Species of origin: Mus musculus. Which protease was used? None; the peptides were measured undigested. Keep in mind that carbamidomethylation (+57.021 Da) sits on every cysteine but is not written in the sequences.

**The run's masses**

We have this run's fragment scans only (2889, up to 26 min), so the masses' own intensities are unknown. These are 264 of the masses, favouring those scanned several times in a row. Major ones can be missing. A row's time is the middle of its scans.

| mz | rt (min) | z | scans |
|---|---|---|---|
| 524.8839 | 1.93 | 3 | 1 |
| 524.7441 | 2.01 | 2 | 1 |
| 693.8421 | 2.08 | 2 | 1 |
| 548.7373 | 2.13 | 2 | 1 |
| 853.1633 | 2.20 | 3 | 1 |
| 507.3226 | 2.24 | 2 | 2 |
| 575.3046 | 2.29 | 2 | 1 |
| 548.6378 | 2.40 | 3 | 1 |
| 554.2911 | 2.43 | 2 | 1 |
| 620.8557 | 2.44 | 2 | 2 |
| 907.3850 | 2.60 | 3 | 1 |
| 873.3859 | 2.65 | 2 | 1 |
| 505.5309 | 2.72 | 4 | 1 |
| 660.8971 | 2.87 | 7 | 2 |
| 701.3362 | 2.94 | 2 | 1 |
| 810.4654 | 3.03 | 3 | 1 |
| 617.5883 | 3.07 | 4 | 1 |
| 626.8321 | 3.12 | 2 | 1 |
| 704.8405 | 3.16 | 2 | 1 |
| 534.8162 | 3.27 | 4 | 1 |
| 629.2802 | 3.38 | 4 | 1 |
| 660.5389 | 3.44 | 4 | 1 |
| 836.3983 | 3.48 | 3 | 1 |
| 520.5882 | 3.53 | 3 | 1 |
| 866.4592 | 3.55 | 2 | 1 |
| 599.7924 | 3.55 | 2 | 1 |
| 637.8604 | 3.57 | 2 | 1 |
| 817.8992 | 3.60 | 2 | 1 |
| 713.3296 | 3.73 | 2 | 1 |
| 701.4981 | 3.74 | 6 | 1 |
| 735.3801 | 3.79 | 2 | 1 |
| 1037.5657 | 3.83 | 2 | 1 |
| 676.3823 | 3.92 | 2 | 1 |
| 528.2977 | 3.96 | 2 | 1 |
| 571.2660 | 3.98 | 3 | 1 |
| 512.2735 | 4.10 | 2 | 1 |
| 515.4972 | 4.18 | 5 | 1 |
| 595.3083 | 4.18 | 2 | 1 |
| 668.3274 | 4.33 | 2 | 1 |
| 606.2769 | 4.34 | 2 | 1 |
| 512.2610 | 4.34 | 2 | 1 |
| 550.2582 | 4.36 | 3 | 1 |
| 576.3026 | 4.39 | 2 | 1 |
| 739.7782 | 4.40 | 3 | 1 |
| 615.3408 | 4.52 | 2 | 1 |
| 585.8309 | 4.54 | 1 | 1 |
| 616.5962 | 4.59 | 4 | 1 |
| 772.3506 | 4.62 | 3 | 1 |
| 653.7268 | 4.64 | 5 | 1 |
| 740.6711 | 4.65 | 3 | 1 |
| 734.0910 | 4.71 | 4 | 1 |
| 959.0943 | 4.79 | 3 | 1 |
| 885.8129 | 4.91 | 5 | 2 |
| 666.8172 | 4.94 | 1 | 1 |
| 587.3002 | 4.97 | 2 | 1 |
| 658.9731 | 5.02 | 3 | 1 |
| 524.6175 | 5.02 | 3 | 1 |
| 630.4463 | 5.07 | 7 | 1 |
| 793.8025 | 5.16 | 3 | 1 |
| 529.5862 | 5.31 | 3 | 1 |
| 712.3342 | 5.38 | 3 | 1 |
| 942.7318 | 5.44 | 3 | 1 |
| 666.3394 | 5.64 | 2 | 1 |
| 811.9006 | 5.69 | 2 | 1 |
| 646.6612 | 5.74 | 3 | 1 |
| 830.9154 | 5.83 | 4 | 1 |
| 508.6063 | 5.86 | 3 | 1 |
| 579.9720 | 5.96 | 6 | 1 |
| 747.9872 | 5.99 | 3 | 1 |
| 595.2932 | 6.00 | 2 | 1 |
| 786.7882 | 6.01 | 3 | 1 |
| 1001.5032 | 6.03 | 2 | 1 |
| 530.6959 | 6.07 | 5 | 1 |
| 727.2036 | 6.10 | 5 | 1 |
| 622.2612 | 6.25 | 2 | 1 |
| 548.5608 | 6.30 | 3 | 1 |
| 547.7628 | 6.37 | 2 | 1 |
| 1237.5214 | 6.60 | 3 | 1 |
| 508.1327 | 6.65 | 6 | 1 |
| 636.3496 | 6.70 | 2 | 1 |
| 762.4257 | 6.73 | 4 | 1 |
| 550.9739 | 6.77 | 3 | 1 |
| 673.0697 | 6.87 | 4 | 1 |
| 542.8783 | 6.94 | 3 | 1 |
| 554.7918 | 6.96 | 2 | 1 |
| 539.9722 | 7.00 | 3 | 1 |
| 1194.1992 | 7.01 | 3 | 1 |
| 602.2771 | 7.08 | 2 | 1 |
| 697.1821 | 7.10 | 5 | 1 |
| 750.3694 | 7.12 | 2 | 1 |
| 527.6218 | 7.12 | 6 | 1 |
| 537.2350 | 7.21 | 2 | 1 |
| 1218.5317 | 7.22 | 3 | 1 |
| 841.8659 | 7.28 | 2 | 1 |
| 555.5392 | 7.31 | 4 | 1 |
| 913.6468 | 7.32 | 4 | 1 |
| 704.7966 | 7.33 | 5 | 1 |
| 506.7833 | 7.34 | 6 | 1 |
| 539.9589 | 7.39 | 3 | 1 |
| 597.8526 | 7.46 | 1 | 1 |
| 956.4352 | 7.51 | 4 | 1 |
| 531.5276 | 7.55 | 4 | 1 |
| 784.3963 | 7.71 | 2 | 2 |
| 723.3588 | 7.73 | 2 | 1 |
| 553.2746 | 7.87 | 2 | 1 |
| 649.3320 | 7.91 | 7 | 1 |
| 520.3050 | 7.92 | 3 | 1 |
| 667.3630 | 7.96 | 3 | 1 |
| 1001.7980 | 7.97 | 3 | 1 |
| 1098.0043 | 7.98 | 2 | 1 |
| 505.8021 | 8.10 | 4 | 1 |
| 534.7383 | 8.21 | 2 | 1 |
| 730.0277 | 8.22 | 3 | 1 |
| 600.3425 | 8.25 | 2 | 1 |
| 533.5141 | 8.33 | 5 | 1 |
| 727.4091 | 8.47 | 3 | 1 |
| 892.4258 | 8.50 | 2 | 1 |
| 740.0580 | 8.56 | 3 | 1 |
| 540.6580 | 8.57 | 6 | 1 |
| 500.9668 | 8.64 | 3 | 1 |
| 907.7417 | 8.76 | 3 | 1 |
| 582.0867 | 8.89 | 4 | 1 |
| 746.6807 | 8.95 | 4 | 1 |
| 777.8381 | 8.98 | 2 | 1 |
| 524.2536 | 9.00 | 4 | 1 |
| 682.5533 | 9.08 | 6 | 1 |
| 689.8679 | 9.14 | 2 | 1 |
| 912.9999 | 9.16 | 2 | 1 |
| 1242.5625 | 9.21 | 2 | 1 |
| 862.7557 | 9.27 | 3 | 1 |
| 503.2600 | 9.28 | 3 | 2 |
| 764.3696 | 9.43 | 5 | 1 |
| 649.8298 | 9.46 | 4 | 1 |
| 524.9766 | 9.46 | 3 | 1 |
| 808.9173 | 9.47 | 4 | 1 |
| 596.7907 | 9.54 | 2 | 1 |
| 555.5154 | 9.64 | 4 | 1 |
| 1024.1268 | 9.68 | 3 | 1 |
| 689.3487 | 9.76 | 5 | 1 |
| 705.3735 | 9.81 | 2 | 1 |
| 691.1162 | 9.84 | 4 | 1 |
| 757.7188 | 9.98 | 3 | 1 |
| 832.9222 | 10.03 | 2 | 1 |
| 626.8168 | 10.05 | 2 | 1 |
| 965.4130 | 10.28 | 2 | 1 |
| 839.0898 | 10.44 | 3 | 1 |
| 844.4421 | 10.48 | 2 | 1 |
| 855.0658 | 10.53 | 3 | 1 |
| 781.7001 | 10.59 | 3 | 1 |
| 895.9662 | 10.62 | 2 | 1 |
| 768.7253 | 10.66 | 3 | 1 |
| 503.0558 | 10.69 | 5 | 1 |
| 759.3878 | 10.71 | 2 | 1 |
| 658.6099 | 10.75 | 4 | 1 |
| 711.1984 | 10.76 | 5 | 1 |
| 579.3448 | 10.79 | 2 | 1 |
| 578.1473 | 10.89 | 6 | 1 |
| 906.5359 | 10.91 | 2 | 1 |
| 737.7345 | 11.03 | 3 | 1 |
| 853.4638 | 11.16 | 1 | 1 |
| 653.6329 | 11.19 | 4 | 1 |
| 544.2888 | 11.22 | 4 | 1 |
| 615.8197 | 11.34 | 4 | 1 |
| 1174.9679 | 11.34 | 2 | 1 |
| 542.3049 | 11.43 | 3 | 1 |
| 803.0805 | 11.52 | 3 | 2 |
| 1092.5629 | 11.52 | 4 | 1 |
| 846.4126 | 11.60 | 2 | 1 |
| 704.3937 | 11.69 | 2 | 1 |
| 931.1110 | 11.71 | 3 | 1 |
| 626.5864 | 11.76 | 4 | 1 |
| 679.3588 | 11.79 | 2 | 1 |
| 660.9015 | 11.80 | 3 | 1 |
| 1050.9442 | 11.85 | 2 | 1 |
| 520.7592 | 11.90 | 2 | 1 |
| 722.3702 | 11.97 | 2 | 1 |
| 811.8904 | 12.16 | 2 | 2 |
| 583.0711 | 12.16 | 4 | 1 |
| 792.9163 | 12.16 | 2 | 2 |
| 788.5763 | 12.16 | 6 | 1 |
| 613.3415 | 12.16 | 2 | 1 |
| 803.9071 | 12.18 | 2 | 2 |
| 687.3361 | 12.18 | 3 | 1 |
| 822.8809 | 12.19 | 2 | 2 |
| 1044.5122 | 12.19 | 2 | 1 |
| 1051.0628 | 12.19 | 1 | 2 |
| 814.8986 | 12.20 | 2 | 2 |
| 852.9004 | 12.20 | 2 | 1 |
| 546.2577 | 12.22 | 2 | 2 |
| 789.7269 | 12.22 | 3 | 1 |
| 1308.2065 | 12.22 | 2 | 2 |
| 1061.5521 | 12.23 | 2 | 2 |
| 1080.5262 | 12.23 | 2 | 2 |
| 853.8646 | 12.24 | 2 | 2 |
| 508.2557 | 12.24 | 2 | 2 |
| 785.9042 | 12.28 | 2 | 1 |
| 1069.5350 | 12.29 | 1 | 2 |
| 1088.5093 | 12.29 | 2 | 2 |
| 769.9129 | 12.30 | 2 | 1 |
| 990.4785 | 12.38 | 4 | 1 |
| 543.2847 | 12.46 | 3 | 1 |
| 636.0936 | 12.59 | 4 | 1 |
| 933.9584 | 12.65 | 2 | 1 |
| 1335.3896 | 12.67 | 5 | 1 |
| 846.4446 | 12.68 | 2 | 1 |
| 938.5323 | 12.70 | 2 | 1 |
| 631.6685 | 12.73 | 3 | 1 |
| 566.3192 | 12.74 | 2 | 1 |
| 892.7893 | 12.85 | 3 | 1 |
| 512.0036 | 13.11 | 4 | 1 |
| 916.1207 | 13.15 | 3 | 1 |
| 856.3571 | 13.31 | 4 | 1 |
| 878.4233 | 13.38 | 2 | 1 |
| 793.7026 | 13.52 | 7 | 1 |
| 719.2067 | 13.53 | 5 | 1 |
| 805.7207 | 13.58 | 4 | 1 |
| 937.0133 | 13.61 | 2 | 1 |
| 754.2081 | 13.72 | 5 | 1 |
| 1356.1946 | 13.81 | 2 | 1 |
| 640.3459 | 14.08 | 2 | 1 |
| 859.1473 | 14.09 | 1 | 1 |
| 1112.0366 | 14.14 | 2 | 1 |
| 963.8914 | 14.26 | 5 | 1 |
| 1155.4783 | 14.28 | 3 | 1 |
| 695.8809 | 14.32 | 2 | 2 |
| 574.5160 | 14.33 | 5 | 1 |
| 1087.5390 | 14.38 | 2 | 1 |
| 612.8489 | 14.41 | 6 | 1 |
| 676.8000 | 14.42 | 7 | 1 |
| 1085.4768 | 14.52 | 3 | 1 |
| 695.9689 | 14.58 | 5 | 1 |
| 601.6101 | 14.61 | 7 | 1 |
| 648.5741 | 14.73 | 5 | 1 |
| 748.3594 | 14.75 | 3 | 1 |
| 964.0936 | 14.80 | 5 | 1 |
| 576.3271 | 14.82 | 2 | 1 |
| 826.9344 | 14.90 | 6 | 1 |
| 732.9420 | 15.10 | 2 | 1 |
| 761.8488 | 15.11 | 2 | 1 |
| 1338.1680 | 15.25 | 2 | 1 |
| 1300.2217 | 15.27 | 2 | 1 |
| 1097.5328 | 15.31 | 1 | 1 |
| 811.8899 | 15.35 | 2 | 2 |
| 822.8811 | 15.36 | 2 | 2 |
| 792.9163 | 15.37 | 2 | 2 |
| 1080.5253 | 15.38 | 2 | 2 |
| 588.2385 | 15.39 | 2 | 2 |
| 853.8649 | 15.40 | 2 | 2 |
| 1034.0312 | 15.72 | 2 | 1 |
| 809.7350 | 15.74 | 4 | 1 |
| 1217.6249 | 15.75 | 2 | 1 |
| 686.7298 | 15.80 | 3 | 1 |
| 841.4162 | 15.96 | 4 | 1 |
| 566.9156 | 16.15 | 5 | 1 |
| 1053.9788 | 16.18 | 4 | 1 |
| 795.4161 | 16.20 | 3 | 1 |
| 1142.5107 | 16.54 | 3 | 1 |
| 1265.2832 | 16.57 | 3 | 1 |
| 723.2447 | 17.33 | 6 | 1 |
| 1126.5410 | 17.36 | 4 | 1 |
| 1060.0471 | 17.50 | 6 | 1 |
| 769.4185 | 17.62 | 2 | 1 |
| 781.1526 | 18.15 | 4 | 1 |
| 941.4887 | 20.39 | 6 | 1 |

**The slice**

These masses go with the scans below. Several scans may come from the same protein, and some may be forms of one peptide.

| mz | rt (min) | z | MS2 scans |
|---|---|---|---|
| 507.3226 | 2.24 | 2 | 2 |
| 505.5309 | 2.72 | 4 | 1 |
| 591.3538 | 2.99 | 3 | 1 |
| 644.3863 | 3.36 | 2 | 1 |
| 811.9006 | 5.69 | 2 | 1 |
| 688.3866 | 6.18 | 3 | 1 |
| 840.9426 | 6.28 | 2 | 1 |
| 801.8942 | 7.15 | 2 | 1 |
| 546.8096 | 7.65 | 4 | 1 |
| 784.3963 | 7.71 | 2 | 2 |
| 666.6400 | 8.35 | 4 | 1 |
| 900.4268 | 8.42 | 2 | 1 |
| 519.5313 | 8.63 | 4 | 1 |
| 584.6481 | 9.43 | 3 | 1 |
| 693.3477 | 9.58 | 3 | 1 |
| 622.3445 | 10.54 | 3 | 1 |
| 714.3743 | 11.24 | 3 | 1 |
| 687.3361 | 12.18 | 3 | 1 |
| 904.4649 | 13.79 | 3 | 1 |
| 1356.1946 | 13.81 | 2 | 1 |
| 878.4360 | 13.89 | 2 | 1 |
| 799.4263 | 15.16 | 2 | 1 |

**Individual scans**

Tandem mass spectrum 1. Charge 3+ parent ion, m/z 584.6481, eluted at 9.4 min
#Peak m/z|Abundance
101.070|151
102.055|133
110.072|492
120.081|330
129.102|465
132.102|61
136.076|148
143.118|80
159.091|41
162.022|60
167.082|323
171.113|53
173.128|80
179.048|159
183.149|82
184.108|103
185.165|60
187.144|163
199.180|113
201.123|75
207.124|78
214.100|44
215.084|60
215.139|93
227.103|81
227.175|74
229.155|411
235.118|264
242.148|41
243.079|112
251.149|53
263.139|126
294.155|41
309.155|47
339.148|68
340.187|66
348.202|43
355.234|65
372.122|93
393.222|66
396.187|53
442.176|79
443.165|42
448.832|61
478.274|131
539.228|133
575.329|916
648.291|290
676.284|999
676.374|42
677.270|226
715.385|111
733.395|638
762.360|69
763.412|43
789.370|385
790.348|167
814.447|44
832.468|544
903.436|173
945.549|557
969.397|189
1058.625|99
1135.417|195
Sequences that fit: {"QMEAPHIIVGTPGRVF": "90%"}
Source protein: Eukaryotic initiation factor 4A-I (Eif4a1, P60843)
Ions assigned: 101.07: a1+, 102.06: imm(E), 110.07: imm(H), 120.08: imm(F), 199.18: int(II-CO), 207.12: int(PH-CO), 227.18: int(II), 235.12: int(PH), 243.08: b2-NH3+, 251.15: int(HI), 348.20: int(PHI), 372.12: b3-NH3+, 442.18: b4-H2O+, 443.17: b4-NH3+, 478.27: y4+, 539.23: b5-H2O+, 575.33: y5+, 676.28: b6-H2O+, 676.37: y6+, 677.27: b6-NH3+, 715.39: y7-H2O+, 733.40: y7+, 789.37: b7-H2O+, 790.35: b7-NH3+, 814.45: y8-H2O+, 832.47: y8+, 903.44: b8-NH3+, 945.55: y9+, 1058.63: y10+

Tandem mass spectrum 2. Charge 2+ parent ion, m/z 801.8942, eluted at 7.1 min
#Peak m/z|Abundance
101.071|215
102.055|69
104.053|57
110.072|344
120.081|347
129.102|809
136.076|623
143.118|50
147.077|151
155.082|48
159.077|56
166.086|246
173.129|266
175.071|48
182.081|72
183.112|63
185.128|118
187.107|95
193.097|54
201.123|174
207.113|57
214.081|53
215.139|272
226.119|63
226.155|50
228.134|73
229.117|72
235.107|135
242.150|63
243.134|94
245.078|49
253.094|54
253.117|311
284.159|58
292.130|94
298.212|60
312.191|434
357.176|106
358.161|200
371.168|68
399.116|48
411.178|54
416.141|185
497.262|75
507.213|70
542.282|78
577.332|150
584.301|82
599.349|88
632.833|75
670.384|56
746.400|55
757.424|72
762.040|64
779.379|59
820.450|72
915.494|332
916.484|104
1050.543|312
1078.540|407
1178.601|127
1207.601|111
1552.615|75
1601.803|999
Sequences that fit: {"RLSLEASTGYQGSSF": "99%"}
Source protein: Protein-glutamine gamma-glutamyltransferase 2 (Tgm2, P21981)
Ions assigned: 101.07: imm(Q), 102.06: imm(E), 120.08: imm(F), 136.08: imm(Y), 166.09: y1+, 235.11: y2-H2O+, 253.12: y2+, 507.21: y5-H2O+, 599.35: b5+, 670.38: b6+, 757.42: b7+, 915.49: b9+, 1078.54: b10+

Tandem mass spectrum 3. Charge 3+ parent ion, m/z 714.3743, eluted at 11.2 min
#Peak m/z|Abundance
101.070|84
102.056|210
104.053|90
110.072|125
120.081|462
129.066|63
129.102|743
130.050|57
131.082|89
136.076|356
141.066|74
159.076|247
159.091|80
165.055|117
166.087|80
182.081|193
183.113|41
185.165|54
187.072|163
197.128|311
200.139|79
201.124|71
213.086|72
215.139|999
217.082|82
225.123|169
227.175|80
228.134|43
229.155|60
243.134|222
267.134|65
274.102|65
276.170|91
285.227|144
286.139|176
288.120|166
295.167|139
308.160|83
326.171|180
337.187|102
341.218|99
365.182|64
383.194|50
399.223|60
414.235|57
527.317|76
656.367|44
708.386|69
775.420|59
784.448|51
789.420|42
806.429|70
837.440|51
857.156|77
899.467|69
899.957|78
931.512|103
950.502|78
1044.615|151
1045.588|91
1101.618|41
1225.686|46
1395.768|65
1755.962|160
Sequences that fit: {"ELTGETDGIFKIEKDGLLY": "99%"}
Source protein: Cadherin-17 (Cdh17, Q9R100)
Ions assigned: 102.06: a1+, 120.08: imm(F), 131.08: int(TG-CO), 136.08: imm(Y), 141.07: int(TG-H2O), 159.08: int(TG), 182.08: y1+, 187.07: int(GE), 215.14: a2+, 217.08: int(TD), 225.12: b2-H2O+, 227.18: int(LL), 243.13: b2+, 274.10: int(TDG), 276.17: int(FK), 286.14: int(DGI), 288.12: int(TGE), 295.17: y2+, 326.17: b3-H2O+, 383.19: b4-H2O+, 399.22: int(DGLL), 414.24: int(KDGL), 708.39: y6+, 806.43: y14++, 837.44: y7+, 899.47: y16++, 950.50: y8+, 1225.69: y10+, 1395.77: y12+

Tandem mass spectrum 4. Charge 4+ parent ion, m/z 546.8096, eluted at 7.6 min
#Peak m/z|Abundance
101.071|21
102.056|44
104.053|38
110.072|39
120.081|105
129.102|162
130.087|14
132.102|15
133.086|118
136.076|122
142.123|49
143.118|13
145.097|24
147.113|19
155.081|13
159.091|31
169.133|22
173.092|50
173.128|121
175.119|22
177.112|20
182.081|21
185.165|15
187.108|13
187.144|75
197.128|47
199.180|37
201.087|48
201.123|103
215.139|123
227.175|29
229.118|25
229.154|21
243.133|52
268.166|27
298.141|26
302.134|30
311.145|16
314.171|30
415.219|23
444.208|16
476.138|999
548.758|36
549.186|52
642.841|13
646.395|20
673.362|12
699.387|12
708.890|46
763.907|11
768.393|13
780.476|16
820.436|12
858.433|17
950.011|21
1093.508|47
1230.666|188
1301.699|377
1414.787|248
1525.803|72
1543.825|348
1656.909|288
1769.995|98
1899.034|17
Sequences that fit: {"LTAEILELAGNAARDNKKTR": "99%"}
Source protein: Histone H2A type 1-B (H2ac4, C0HKE1) (or a close relative)
Ions assigned: 102.06: imm(E), 145.10: int(TA-CO), 155.08: int(TA-H2O), 173.09: int(TA), 175.12: y1+, 187.14: a2+, 197.13: b2-H2O+, 199.18: int(IL-CO), 201.09: int(AE), 215.14: b2+, 227.18: int(IL), 243.13: int(EI), 268.17: b3-H2O+, 302.13: int(TAE), 314.17: int(AEI), 415.22: b4+, 642.84: y12-NH3++, 646.40: y5+, 699.39: y13-NH3++, 763.91: y14-NH3++, 820.44: y15-NH3++, 950.01: y17++, 1230.67: y11+, 1301.70: y12+, 1414.79: y13+, 1525.80: y14-H2O+, 1543.83: y14+, 1656.91: y15+, 1770.00: y16+, 1899.03: y17+

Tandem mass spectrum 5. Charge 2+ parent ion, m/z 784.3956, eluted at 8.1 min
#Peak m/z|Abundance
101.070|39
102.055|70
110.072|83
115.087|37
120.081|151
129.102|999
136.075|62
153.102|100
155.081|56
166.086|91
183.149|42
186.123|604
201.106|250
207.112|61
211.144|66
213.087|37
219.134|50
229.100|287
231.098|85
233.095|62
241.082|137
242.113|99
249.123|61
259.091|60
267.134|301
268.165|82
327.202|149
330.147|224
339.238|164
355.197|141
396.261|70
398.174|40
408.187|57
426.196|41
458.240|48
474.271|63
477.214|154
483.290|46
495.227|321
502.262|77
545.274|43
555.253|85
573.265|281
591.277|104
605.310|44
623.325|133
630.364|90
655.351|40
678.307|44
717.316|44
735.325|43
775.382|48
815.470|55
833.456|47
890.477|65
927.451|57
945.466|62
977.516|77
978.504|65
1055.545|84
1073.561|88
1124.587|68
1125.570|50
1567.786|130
Sequences that fit: {"EEGKFSGPLKPMTF": "99%"}
Source protein: Cadherin-17 (Cdh17, Q9R100)
Ions assigned: 102.06: a1+, 120.08: imm(F), 166.09: y1+, 231.10: a2+, 241.08: b2-H2O+, 242.11: int(SGP), 249.12: y2-H2O+, 259.09: b2+, 267.13: y2+, 268.17: int(GPL), 330.15: int(PMT), 339.24: int(PLK), 355.20: int(SGPL), 396.26: int(GPLK), 398.17: y3+, 408.19: b8-NH3++, 426.20: b4-H2O+, 458.24: int(KPMT), 477.21: y4-H2O+, 495.23: y4+, 573.27: b5-H2O+, 591.28: b5+, 605.31: y5-H2O+, 623.33: y5+, 655.35: y12++, 678.31: b6+, 717.32: b7-H2O+, 735.33: b7+, 775.38: precursor-H2O++, 833.46: y7+, 890.48: y8+, 927.45: b9-H2O+, 945.47: b9+, 977.52: y9+, 1055.55: b10-H2O+, 1073.56: b10+, 1124.59: y10+, 1567.79: precursor+

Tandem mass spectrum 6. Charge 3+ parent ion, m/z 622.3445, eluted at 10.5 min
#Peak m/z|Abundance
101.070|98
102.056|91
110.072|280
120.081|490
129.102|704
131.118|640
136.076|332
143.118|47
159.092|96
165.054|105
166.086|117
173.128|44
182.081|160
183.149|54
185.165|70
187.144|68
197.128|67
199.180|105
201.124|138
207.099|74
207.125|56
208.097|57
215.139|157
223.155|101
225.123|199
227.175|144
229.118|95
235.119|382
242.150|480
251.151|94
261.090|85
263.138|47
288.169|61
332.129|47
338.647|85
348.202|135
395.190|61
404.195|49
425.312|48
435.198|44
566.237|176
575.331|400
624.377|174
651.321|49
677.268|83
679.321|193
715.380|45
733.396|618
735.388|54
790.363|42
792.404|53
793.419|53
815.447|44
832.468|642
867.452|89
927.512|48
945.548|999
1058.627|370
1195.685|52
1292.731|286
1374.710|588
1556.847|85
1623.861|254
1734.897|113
Relative to scan 1, this peptide measures about 113.09 Da heavier. The peaks in common include that scan's y5+, y7+, y8+, y9+ and y10+.
Sequences that fit: {"LQMEAPHIIVGTPGRVF": "99%"}
Source protein: Eukaryotic initiation factor 4A-I (Eif4a1, P60843)
Ions assigned: 101.07: imm(Q), 102.06: imm(E), 110.07: imm(H), 120.08: imm(F), 166.09: y1+, 199.18: int(II-CO), 207.13: int(PH-CO), 223.16: int(HI-CO), 225.12: b2-NH3+, 227.18: int(II), 235.12: int(PH), 242.15: b2+, 251.15: int(HI), 261.09: int(ME), 288.17: y5++, 332.13: int(MEA), 348.20: int(PHI), 395.19: b7-H2O++, 404.20: b7++, 435.20: int(EAPH), 575.33: y5+, 715.38: y7-H2O+, 733.40: y7+, 790.36: b7-NH3+, 815.45: y8-NH3+, 832.47: y8+, 867.45: y16-H2O++, 945.55: y9+, 1058.63: y10+, 1195.69: y11+, 1292.73: y12+, 1623.86: y15+, 1734.90: y16-NH3+

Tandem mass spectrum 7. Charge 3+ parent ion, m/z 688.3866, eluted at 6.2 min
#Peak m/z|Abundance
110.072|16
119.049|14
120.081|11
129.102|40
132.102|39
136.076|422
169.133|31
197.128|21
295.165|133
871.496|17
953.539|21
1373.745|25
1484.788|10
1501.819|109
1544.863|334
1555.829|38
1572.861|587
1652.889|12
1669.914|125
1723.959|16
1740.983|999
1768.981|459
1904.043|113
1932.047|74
Sequences that fit: {"LLRKGNYSERVGAGAPVYL": "90%"}
Source protein: Histone H2A type 1-B (H2ac4, C0HKE1) (or a close relative)
Ions assigned: 132.10: y1+, 136.08: imm(Y), 169.13: int(PV-CO), 197.13: int(PV), 295.17: y2+, 1484.79: b14-NH3+, 1501.82: b14+, 1544.86: a15+, 1555.83: b15-NH3+, 1572.86: b15+, 1652.89: b16-NH3+, 1669.91: b16+, 1740.98: a17+, 1768.98: b17+, 1904.04: a18+, 1932.05: b18+

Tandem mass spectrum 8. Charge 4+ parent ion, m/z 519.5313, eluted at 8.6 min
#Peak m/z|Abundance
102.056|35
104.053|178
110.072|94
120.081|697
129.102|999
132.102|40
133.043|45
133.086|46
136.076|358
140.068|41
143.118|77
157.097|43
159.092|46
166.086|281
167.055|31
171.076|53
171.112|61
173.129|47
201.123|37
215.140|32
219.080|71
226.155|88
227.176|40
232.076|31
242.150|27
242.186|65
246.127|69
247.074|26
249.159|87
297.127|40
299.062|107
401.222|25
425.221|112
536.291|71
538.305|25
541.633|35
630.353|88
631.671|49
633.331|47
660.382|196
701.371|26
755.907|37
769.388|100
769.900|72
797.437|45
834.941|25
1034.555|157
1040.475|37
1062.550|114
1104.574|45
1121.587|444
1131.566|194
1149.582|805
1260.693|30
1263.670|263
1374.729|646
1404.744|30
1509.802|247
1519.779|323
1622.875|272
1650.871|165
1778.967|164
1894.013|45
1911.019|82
Sequences that fit: {"DMLNRRYLSPKYIKMF": "99%"}
Source protein: Eukaryotic initiation factor 4A-I (Eif4a1, P60843)
Ions assigned: 104.05: imm(M), 120.08: imm(F), 136.08: imm(Y), 166.09: y1+, 173.13: int(LS-CO), 201.12: int(LS), 219.08: a2+, 226.16: int(PK), 242.19: int(IK), 247.07: b2+, 297.13: y2+, 425.22: y3+, 536.29: int(YIKM), 538.31: y4+, 701.37: y5+, 1034.56: a8+, 1062.55: b8+, 1121.59: a9+, 1131.57: b9-H2O+, 1149.58: b9+, 1374.73: b11+, 1519.78: b12-H2O+, 1622.88: a13+, 1650.87: b13+, 1778.97: b14+

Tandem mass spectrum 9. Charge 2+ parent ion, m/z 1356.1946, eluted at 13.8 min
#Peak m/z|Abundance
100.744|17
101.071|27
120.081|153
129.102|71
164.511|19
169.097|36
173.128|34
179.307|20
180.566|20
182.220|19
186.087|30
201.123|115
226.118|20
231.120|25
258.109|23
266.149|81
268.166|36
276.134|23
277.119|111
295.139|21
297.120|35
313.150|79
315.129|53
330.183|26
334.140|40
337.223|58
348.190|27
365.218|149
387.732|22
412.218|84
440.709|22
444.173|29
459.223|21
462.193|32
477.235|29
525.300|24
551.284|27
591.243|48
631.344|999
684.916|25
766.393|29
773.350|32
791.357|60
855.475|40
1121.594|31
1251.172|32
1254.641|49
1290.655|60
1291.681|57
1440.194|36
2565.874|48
Sequences that fit: {"SIFEGQEPSQVIFQFKTNPPAVTF": "90%"}
Source protein: Cadherin-17 (Cdh17, Q9R100)
Ions assigned: 101.07: imm(Q), 120.08: imm(F), 169.10: int(PA), 173.13: a2+, 186.09: int(GQ), 201.12: b2+, 258.11: int(QE), 266.15: int(PPA), 268.17: int(PAV), 276.13: int(FQ), 277.12: int(FE), 295.14: int(PSQ-H2O), 297.12: int(EGQ-H2O), 313.15: int(PSQ), 315.13: int(EGQ), 330.18: b3-H2O+, 334.14: int(FEG), 348.19: b3+, 365.22: int(PPAV), 412.22: int(PSQV), 444.17: int(EGQE), 459.22: b4-H2O+, 477.24: b4+, 525.30: int(PSQVI), 631.34: y6+, 773.35: b7-H2O+, 791.36: b7+, 1121.59: y10+

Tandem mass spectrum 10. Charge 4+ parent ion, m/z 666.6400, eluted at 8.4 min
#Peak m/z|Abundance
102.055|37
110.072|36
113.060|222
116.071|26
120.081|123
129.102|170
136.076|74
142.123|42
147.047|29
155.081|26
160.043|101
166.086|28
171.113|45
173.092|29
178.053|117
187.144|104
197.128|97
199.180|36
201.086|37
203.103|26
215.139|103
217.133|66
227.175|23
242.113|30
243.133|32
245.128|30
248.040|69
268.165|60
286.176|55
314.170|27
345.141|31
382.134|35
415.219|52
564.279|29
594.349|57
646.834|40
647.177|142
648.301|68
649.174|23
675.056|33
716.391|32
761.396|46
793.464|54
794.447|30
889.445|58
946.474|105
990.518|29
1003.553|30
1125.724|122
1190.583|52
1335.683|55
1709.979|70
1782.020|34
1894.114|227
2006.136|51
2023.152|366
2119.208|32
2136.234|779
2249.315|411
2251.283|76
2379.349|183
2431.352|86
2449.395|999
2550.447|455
Against scan 4, the neutral mass is about 479.32 Da heavier. Shared peaks include scan 4's b2+ and b4+. Moved by the same mass: that scan's y5+ to 1125.72 (y9+ here), y11+ to 1709.98 (y15+ here), y13+ to 1894.11 (y17+ here), y14+ to 2023.15 (y18+ here), y15+ to 2136.23 (y19+ here).
Sequences that fit: {"LTAEILELAGNAARDNKKTRIIPR": "90%"}
Source protein: Histone H2A type 1-B (H2ac4, C0HKE1) (or a close relative)
Ions assigned: 102.06: imm(E), 155.08: int(TA-H2O), 173.09: int(TA), 187.14: a2+, 197.13: b2-H2O+, 199.18: int(IL-CO), 201.09: int(AE), 215.14: b2+, 227.18: int(IL), 243.13: int(EI), 268.17: b3-H2O+, 286.18: b3+, 314.17: int(AEI), 415.22: b4+, 594.35: y16+++, 675.06: y18+++, 761.40: b15-NH3++, 793.46: y21+++, 1003.55: y18-NH3++, 1125.72: y9+, 1709.98: y15+, 1894.11: y17+, 2006.14: y18-NH3+, 2023.15: y18+, 2119.21: y19-NH3+, 2136.23: y19+, 2249.32: y20+, 2449.40: y22+, 2550.45: y23+

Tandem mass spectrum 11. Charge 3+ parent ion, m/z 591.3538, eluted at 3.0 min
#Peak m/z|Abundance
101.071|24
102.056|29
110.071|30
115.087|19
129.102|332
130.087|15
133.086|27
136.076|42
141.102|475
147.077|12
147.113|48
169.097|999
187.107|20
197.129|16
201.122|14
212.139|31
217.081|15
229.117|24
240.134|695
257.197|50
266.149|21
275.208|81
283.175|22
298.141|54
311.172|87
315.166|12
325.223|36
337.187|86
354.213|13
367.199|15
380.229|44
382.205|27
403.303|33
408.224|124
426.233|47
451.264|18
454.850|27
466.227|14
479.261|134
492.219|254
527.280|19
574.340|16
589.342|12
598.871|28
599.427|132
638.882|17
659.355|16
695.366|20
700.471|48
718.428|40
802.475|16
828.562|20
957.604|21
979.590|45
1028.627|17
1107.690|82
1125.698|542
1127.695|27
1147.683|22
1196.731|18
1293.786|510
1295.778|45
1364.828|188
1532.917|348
Sequences that fit: {"PAAPAAPAPAEKTPVKKK": "99%"}
Source protein: Histone H1.4 (H1-4, P43274)
Ions assigned: 102.06: imm(E), 129.10: y1-H2O+, 130.09: y1-NH3+, 141.10: a2+, 147.11: y1+, 169.10: b2+, 197.13: int(PV), 212.14: a3+, 240.13: b3+, 257.20: y2-H2O+, 266.15: int(PAP), 275.21: y2+, 298.14: int(PAE), 311.17: int(AAPA), 325.22: int(PVK), 337.19: b4+, 380.23: a5+, 403.30: y3+, 408.22: b5+, 426.23: int(PAEK), 451.26: a6+, 466.23: int(PAPAE), 479.26: b6+, 527.28: int(PAEKT), 598.87: y11++, 599.43: y5+, 638.88: y12-NH3++, 700.47: y6+, 718.43: y14++, 802.48: y16++, 828.56: y7+, 957.60: y8+, 1107.69: y10-H2O+, 1125.70: y10+, 1196.73: y11+, 1293.79: y12+, 1364.83: y13+, 1532.92: y15+

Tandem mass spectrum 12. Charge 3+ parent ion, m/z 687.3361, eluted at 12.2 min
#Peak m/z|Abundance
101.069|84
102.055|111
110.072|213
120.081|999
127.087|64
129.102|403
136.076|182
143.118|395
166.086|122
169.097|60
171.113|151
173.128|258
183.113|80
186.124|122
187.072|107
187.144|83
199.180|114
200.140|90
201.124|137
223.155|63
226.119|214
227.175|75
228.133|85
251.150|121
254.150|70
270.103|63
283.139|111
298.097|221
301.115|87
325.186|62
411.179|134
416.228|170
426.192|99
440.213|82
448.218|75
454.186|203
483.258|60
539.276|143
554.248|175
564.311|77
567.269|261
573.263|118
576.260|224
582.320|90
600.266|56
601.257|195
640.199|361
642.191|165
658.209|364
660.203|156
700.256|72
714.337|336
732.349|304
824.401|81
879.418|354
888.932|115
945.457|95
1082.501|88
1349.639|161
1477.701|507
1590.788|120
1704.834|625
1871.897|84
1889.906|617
Sequences that fit: {"SLGPQVAEGENVFGVCHIF": "99%"}
Source protein: Small ribosomal subunit protein uS11 (Rps14, P62264)
Ions assigned: 102.06: imm(E), 110.07: imm(H), 120.08: imm(F), 166.09: y1+, 173.13: a2+, 183.11: b2-H2O+, 201.12: b2+, 283.14: int(GPQ), 301.12: int(GEN), 325.19: int(PQV), 411.18: int(CHI), 416.23: y3+, 440.21: y7++, 454.19: int(GVCH), 483.26: b5+, 564.31: b6-H2O+, 576.26: y4+, 582.32: b6+, 732.35: y6+, 879.42: y7+, 1082.50: b11+

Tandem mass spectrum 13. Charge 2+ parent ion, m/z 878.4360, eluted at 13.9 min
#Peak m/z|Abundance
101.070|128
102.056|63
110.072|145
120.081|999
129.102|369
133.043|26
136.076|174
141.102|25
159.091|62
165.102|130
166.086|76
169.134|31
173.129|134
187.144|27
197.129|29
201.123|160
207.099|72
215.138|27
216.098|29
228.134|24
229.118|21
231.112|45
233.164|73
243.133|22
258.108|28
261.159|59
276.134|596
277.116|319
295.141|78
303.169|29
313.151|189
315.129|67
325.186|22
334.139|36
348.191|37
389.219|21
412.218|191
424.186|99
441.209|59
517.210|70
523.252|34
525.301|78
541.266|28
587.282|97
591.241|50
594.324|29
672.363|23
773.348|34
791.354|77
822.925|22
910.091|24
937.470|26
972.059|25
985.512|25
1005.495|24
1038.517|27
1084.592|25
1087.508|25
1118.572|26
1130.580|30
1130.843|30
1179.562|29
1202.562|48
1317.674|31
Compared with scan 9, the neutral mass is about 955.52 Da lighter. Shared peaks include that scan's b2+, b3+ and b7+.
Sequences that fit: {"SIFEGQEPSQVIFQF": "90%"}
Source protein: Cadherin-17 (Cdh17, Q9R100)
Ions assigned: 101.07: imm(Q), 102.06: imm(E), 120.08: imm(F), 166.09: y1+, 173.13: a2+, 201.12: b2+, 276.13: y2-H2O+, 277.12: y2-NH3+, 295.14: int(PSQ-H2O), 313.15: int(PSQ), 315.13: int(EGQ), 334.14: int(FEG), 348.19: b3+, 389.22: int(IFQ), 412.22: int(PSQV), 424.19: y3-NH3+, 441.21: y3+, 525.30: int(PSQVI), 773.35: b7-H2O+, 791.35: b7+, 1202.56: b11+

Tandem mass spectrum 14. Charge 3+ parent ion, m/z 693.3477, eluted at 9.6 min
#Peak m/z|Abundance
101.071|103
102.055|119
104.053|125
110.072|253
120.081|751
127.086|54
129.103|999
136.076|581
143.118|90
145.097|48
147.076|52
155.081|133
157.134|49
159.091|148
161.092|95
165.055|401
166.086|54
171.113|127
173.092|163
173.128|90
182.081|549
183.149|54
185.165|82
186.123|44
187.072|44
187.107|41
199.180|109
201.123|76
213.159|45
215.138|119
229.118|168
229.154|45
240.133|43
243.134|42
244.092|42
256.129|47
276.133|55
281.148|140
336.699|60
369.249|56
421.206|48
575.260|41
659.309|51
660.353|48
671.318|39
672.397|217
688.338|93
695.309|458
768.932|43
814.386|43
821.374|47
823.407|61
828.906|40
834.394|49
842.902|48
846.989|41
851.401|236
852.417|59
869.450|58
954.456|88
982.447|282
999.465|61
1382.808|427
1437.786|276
Sequences that fit: {"TAMRDLYMKNGQGFALVY": "90%"}
Source protein: Ras-related protein Rap-1A (Rap1a, P62835) (or a close relative)
Ions assigned: 101.07: imm(Q), 104.05: imm(M), 120.08: imm(F), 136.08: imm(Y), 145.10: a2+, 155.08: b2-H2O+, 173.09: b2+, 182.08: y1+, 276.13: a3+, 281.15: y2+, 575.26: b5+, 660.35: a6+, 671.32: b6-NH3+, 688.34: b6+, 823.41: a7+, 842.90: b15++, 851.40: b7+, 954.46: a8+, 982.45: b8+

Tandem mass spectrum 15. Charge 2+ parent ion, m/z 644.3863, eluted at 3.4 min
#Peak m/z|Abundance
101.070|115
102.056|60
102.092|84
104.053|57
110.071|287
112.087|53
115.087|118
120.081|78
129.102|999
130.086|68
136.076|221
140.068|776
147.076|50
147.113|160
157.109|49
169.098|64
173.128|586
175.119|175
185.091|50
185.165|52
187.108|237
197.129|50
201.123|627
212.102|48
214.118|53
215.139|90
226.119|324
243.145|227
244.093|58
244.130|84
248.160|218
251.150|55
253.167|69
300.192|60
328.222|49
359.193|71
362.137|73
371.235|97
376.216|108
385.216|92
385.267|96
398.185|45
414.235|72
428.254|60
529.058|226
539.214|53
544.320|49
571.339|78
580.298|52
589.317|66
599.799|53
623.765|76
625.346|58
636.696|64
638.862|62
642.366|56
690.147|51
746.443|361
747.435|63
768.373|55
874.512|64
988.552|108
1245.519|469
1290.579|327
Sequences that fit: {"SLVNKGTLVQTK": "95%"}
Source protein: Histone H1.1 (H1-1, P43275)
Ions assigned: 101.07: imm(Q), 129.10: y1-H2O+, 130.09: y1-NH3+, 147.11: y1+, 173.13: a2+, 201.12: b2+, 248.16: y2+, 300.19: b3+, 359.19: y3-NH3+, 376.22: y3+, 414.24: b4+, 544.32: y10++, 571.34: b11++, 746.44: y7+

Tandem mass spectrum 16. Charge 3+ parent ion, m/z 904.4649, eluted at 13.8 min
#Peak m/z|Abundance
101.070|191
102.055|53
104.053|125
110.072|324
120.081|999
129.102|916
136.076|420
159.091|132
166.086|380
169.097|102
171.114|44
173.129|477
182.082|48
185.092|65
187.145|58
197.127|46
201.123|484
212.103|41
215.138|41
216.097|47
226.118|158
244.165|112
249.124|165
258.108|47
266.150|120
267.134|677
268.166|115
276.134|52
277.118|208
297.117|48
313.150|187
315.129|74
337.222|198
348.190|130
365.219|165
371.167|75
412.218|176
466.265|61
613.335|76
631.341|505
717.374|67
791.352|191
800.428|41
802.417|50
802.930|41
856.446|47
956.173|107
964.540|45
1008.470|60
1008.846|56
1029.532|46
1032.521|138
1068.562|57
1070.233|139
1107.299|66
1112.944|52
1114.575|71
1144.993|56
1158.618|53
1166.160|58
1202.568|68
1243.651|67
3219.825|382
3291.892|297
The same neutral mass as scan 9, in a different charge state and at about the same time. The peaks in common include that scan's b2+, b3+, b7+ and y6+.
Sequences that fit: {"SIFEGQEPSQVIFQFKTNPPAVTF": "90%"}
Source protein: Cadherin-17 (Cdh17, Q9R100)
Ions assigned: 101.07: imm(Q), 102.06: imm(E), 120.08: imm(F), 166.09: y1+, 169.10: int(PA), 171.11: int(AV), 173.13: a2+, 185.09: int(PS), 201.12: b2+, 212.10: int(NP), 216.10: int(SQ), 249.12: y2-H2O+, 258.11: int(QE), 266.15: int(PPA), 267.13: y2+, 268.17: int(PAV), 276.13: int(FQ), 277.12: int(FE), 297.12: int(EGQ-H2O), 313.15: int(PSQ), 315.13: int(EGQ), 348.19: b3+, 365.22: int(PPAV), 412.22: int(PSQV), 466.27: int(PPAVT), 613.34: y6-H2O+, 631.34: y6+, 791.35: b7+, 1202.57: b11+

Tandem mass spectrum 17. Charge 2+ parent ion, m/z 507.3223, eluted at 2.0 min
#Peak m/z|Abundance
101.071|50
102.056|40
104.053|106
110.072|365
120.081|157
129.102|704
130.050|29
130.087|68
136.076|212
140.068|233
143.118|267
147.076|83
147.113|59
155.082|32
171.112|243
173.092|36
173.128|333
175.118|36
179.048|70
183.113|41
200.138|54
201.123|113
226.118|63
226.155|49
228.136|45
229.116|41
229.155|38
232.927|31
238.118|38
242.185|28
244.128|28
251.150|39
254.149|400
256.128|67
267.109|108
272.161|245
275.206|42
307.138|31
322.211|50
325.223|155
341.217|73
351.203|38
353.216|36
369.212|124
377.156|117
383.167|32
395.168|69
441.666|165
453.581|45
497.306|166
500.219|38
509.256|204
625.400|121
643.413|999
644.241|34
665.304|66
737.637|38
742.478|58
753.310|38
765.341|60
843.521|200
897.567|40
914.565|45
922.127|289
Sequences that fit: {"VATVPGTLKK": "98%"}
Source protein: Large ribosomal subunit protein uL30 (Rpl7, P14148)
Ions assigned: 129.10: y1-H2O+, 130.09: y1-NH3+, 143.12: a2+, 147.11: y1+, 171.11: b2+, 238.12: int(PGT-H2O), 254.15: b3-H2O+, 256.13: int(PGT), 272.16: b3+, 275.21: y2+, 322.21: y6++, 353.22: b4-H2O+, 369.21: int(ATVP), 497.31: int(PGTLK), 625.40: y6-H2O+, 643.41: y6+, 742.48: y7+, 843.52: y8+, 914.57: y9+

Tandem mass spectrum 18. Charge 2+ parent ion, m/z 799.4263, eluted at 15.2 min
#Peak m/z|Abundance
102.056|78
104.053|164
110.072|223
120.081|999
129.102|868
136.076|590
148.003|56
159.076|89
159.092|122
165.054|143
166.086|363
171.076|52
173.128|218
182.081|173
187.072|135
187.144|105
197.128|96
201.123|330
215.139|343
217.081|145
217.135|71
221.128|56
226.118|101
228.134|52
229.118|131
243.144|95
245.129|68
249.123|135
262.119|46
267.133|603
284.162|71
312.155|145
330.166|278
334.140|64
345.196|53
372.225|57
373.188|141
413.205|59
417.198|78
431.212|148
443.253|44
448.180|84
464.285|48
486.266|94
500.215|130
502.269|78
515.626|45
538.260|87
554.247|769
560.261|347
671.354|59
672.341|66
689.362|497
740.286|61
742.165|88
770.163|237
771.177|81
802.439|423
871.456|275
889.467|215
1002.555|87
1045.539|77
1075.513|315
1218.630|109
Sequences that fit: {"DAFNKILSITDLTF": "99%"}
Source protein: Sucrase-isomaltase, intestinal (Sis, F8VQM5)
Ions assigned: 120.08: imm(F), 159.08: a2+, 166.09: y1+, 187.07: b2+, 249.12: y2-H2O+, 267.13: y2+, 312.16: int(ITD-H2O), 330.17: int(ITD), 334.14: b3+, 417.20: int(SITD), 431.21: int(TDLT), 448.18: b4+, 671.35: b6-H2O+, 672.34: b6-NH3+, 689.36: b6+, 802.44: b7+, 871.46: b8-H2O+, 889.47: b8+, 1002.56: b9+, 1218.63: b11+

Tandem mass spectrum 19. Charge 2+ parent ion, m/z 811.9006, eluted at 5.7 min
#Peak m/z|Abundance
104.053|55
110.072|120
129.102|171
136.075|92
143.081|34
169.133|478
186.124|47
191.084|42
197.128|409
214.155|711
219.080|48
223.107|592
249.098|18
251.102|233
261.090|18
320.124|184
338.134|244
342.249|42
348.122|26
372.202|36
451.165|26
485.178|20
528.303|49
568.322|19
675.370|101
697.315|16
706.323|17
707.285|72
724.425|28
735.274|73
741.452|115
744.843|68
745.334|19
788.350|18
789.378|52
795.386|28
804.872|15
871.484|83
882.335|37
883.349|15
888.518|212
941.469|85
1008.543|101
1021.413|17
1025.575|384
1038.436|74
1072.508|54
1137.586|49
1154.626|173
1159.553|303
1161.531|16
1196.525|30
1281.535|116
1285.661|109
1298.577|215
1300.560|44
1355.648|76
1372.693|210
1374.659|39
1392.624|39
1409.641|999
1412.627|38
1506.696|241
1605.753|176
Sequences that fit: {"SYSMEHFRWGKPV-[Amidated]": "99%"}
Source protein: Pro-opiomelanocortin (Pomc, P01193)
Ions assigned: 104.05: imm(M), 110.07: imm(H), 136.08: imm(Y), 186.12: int(GK), 191.08: int(SM-CO), 214.16: y2+, 219.08: int(SM), 223.11: a2+, 251.10: b2+, 261.09: int(ME), 320.12: b3-H2O+, 338.13: b3+, 342.25: y3+, 348.12: int(SME), 372.20: int(WGK), 451.17: b4-H2O+, 485.18: int(SMEH), 528.30: int(RWGK), 568.32: y5-NH3+, 707.29: a6+, 724.43: y6-NH3+, 735.27: b6+, 741.45: y6+, 744.84: b12-H2O++, 745.33: b12-NH3++, 871.48: y7-NH3+, 882.34: b7+, 888.52: y7+, 1008.54: y8-NH3+, 1021.41: b8-NH3+, 1025.58: y8+, 1038.44: b8+, 1137.59: y9-NH3+, 1154.63: y9+, 1281.54: b10+, 1285.66: y10+, 1372.69: y11+, 1392.62: b11-NH3+, 1409.64: b11+, 1506.70: b12+

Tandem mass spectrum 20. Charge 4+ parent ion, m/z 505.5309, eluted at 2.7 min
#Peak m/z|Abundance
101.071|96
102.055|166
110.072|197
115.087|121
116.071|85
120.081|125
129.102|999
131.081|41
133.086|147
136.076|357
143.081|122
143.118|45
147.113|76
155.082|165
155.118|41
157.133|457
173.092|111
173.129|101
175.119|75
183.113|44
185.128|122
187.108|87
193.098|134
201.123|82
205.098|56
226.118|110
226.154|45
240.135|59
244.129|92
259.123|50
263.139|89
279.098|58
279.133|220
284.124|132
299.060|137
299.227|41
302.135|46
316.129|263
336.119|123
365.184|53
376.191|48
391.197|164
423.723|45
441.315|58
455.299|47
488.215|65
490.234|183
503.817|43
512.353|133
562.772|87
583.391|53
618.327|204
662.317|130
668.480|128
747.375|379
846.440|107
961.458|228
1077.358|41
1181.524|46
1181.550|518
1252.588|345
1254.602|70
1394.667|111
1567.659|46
Sequences that fit: {"ALKKALAAAGYDVEKNNSR": "99%"}
Source protein: Histone H1.4 (H1-4, P43274) (or a close relative)
Ions assigned: 102.06: imm(E), 115.09: int(AA-CO), 136.08: imm(Y), 143.08: int(AA), 157.13: a2+, 175.12: y1+, 185.13: b2+, 279.10: int(YD), 336.12: int(GYD), 365.18: y6-H2O++, 376.19: y3+, 423.72: y7++, 441.32: b4+, 490.23: y4+, 512.35: b5+, 562.77: y9++, 618.33: y5+, 662.32: y12++, 747.38: y6+, 846.44: y7+, 961.46: y8+, 1181.55: y10+, 1252.59: y11+, 1394.67: y13+

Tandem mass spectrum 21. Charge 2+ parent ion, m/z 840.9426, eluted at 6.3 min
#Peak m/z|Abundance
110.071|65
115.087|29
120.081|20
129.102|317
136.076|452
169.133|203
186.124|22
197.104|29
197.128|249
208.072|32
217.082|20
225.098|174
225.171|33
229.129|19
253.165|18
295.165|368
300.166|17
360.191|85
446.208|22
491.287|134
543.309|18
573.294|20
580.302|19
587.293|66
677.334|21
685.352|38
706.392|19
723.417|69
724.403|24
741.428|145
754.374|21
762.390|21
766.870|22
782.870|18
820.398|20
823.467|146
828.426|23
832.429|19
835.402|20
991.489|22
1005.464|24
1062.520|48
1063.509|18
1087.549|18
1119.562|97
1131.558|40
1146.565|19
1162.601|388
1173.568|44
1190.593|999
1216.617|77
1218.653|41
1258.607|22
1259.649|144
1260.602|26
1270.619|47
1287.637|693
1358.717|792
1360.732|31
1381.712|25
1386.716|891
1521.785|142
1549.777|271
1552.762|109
Compared with scan 7, this peptide measures about 382.27 Da lighter. Shared peaks include that scan's y2+. Moved by the same mass: scan 7's b14+ to 1119.56 (b11+ here), b15+ to 1190.59 (b12+ here), b16+ to 1287.64 (b13+ here), b17+ to 1386.72 (b14+ here), b18+ to 1549.78 (b15+ here).
Sequences that fit: {"KGNYSERVGAGAPVYL": "99%"}
Source protein: Histone H2A type 1-B (H2ac4, C0HKE1) (or a close relative)
Ions assigned: 136.08: imm(Y), 169.13: int(PV-CO), 186.12: b2+, 197.13: int(PV), 217.08: int(SE), 295.17: y2+, 300.17: b3+, 360.19: int(PVY), 446.21: b4-NH3+, 491.29: y4+, 587.29: b12-NH3++, 685.35: b14-NH3++, 766.87: b15-NH3++, 832.43: precursor-NH3++, 835.40: b7+, 991.49: b9+, 1062.52: b10+, 1119.56: b11+, 1162.60: a12+, 1173.57: b12-NH3+, 1190.59: b12+, 1218.65: y12+, 1259.65: a13+, 1270.62: b13-NH3+, 1287.64: b13+, 1358.72: a14+, 1381.71: y13+, 1386.72: b14+, 1521.79: a15+, 1549.78: b15+, 1552.76: y15+

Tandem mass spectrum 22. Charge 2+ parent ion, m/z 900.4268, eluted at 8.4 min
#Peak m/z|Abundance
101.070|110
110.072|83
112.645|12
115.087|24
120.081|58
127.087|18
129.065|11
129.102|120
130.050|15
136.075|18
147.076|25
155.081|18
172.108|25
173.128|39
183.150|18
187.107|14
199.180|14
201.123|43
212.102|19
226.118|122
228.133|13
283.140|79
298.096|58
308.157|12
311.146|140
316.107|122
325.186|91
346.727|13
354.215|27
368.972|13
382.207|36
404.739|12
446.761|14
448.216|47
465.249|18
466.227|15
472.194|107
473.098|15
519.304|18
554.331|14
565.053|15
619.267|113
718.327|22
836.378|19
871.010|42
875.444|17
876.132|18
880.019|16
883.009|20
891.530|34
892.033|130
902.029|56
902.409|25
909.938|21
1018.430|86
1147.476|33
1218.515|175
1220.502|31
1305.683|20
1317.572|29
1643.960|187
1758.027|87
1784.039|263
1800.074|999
Against scan 12, the neutral mass is about 260.15 Da lighter. Shared peaks include scan 12's b2+. Moved by the same mass: scan 12's y4+ to 316.11 (y2+ here), y6+ to 472.19 (y4+ here), y7+ to 619.27 (y5+ here).
Sequences that fit: {"SLGPQVAEGENVFGVCH": "99%"}
Source protein: Small ribosomal subunit protein uS11 (Rps14, P62264)
Ions assigned: 101.07: imm(Q), 110.07: imm(H), 120.08: imm(F), 173.13: a2+, 201.12: b2+, 283.14: int(GPQ), 298.10: y2-H2O+, 316.11: y2+, 325.19: int(PQV), 382.21: int(GPQV), 465.25: b5-H2O+, 466.23: b5-NH3+, 472.19: y4+, 619.27: y5+, 718.33: y6+, 1018.43: y9+, 1147.48: y10+, 1218.52: y11+, 1317.57: y12+

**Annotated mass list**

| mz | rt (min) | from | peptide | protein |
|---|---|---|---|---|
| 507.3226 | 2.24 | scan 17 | VATVPGTLKK | Rpl7 |
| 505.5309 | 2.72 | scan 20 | ALKKALAAAGYDVEKNNSR | H1-4 (or a close relative) |
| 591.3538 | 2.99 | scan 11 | PAAPAAPAPAEKTPVKKK | H1-4 |
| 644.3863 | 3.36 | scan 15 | SLVNKGTLVQTK | H1-1 |
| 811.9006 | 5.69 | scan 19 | SYSMEHFRWGKPV-[Amidated] | Pomc |
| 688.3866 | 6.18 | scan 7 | LLRKGNYSERVGAGAPVYL | H2ac4 (or a close relative) |
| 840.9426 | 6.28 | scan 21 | KGNYSERVGAGAPVYL | H2ac4 (or a close relative) |
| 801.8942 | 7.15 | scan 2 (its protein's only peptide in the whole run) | RLSLEASTGYQGSSF | Tgm2 (rests on one peptide) |
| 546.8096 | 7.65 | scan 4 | LTAEILELAGNAARDNKKTR | H2ac4 (or a close relative) |
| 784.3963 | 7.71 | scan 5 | EEGKFSGPLKPMTF | Cdh17 |
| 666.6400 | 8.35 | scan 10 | LTAEILELAGNAARDNKKTRIIPR | H2ac4 (or a close relative) |
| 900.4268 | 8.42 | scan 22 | SLGPQVAEGENVFGVCH | Rps14 |
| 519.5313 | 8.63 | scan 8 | DMLNRRYLSPKYIKMF | Eif4a1 |
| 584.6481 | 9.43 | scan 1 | QMEAPHIIVGTPGRVF | Eif4a1 |
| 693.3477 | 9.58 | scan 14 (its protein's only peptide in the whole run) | TAMRDLYMKNGQGFALVY | Rap1a (or a close relative) (rests on one peptide) |
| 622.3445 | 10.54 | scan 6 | LQMEAPHIIVGTPGRVF | Eif4a1 |
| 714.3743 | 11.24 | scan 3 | ELTGETDGIFKIEKDGLLY | Cdh17 |
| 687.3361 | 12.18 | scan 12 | SLGPQVAEGENVFGVCHIF | Rps14 |
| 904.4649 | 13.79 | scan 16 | SIFEGQEPSQVIFQFKTNPPAVTF | Cdh17 |
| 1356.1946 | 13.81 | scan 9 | SIFEGQEPSQVIFQFKTNPPAVTF | Cdh17 |
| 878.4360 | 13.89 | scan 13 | SIFEGQEPSQVIFQF | Cdh17 |
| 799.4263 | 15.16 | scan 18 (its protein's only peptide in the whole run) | DAFNKILSITDLTF | Sis (rests on one peptide) |

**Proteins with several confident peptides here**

- Scans 1, 6 and 8: 3 peptides of Eukaryotic initiation factor 4A-I (Eif4a1, P60843). These scans cover residues 147-179 of its 406 residues.
- Scans 3, 5, 9, 13 and 16: 4 peptides of Cadherin-17 (Cdh17, Q9R100). These scans cover residues 22-78 of its 827 residues.
- Scans 4, 7, 10 and 21: 4 peptides of Histone H2A type 1-B (H2ac4, C0HKE1). These scans cover residues 34-52 and 59-82 of its 130 residues. Each could also come from a close relative.
- Scans 11 and 20: 2 peptides of Histone H1.4 (H1-4, P43274). These scans cover residues 6-23 and 61-79 of its 219 residues. 1 of the peptides could also come from a close relative.
- Scans 12 and 22: 2 peptides of Small ribosomal subunit protein uS11 (Rps14, P62264). These scans cover residues 16-34 of its 151 residues.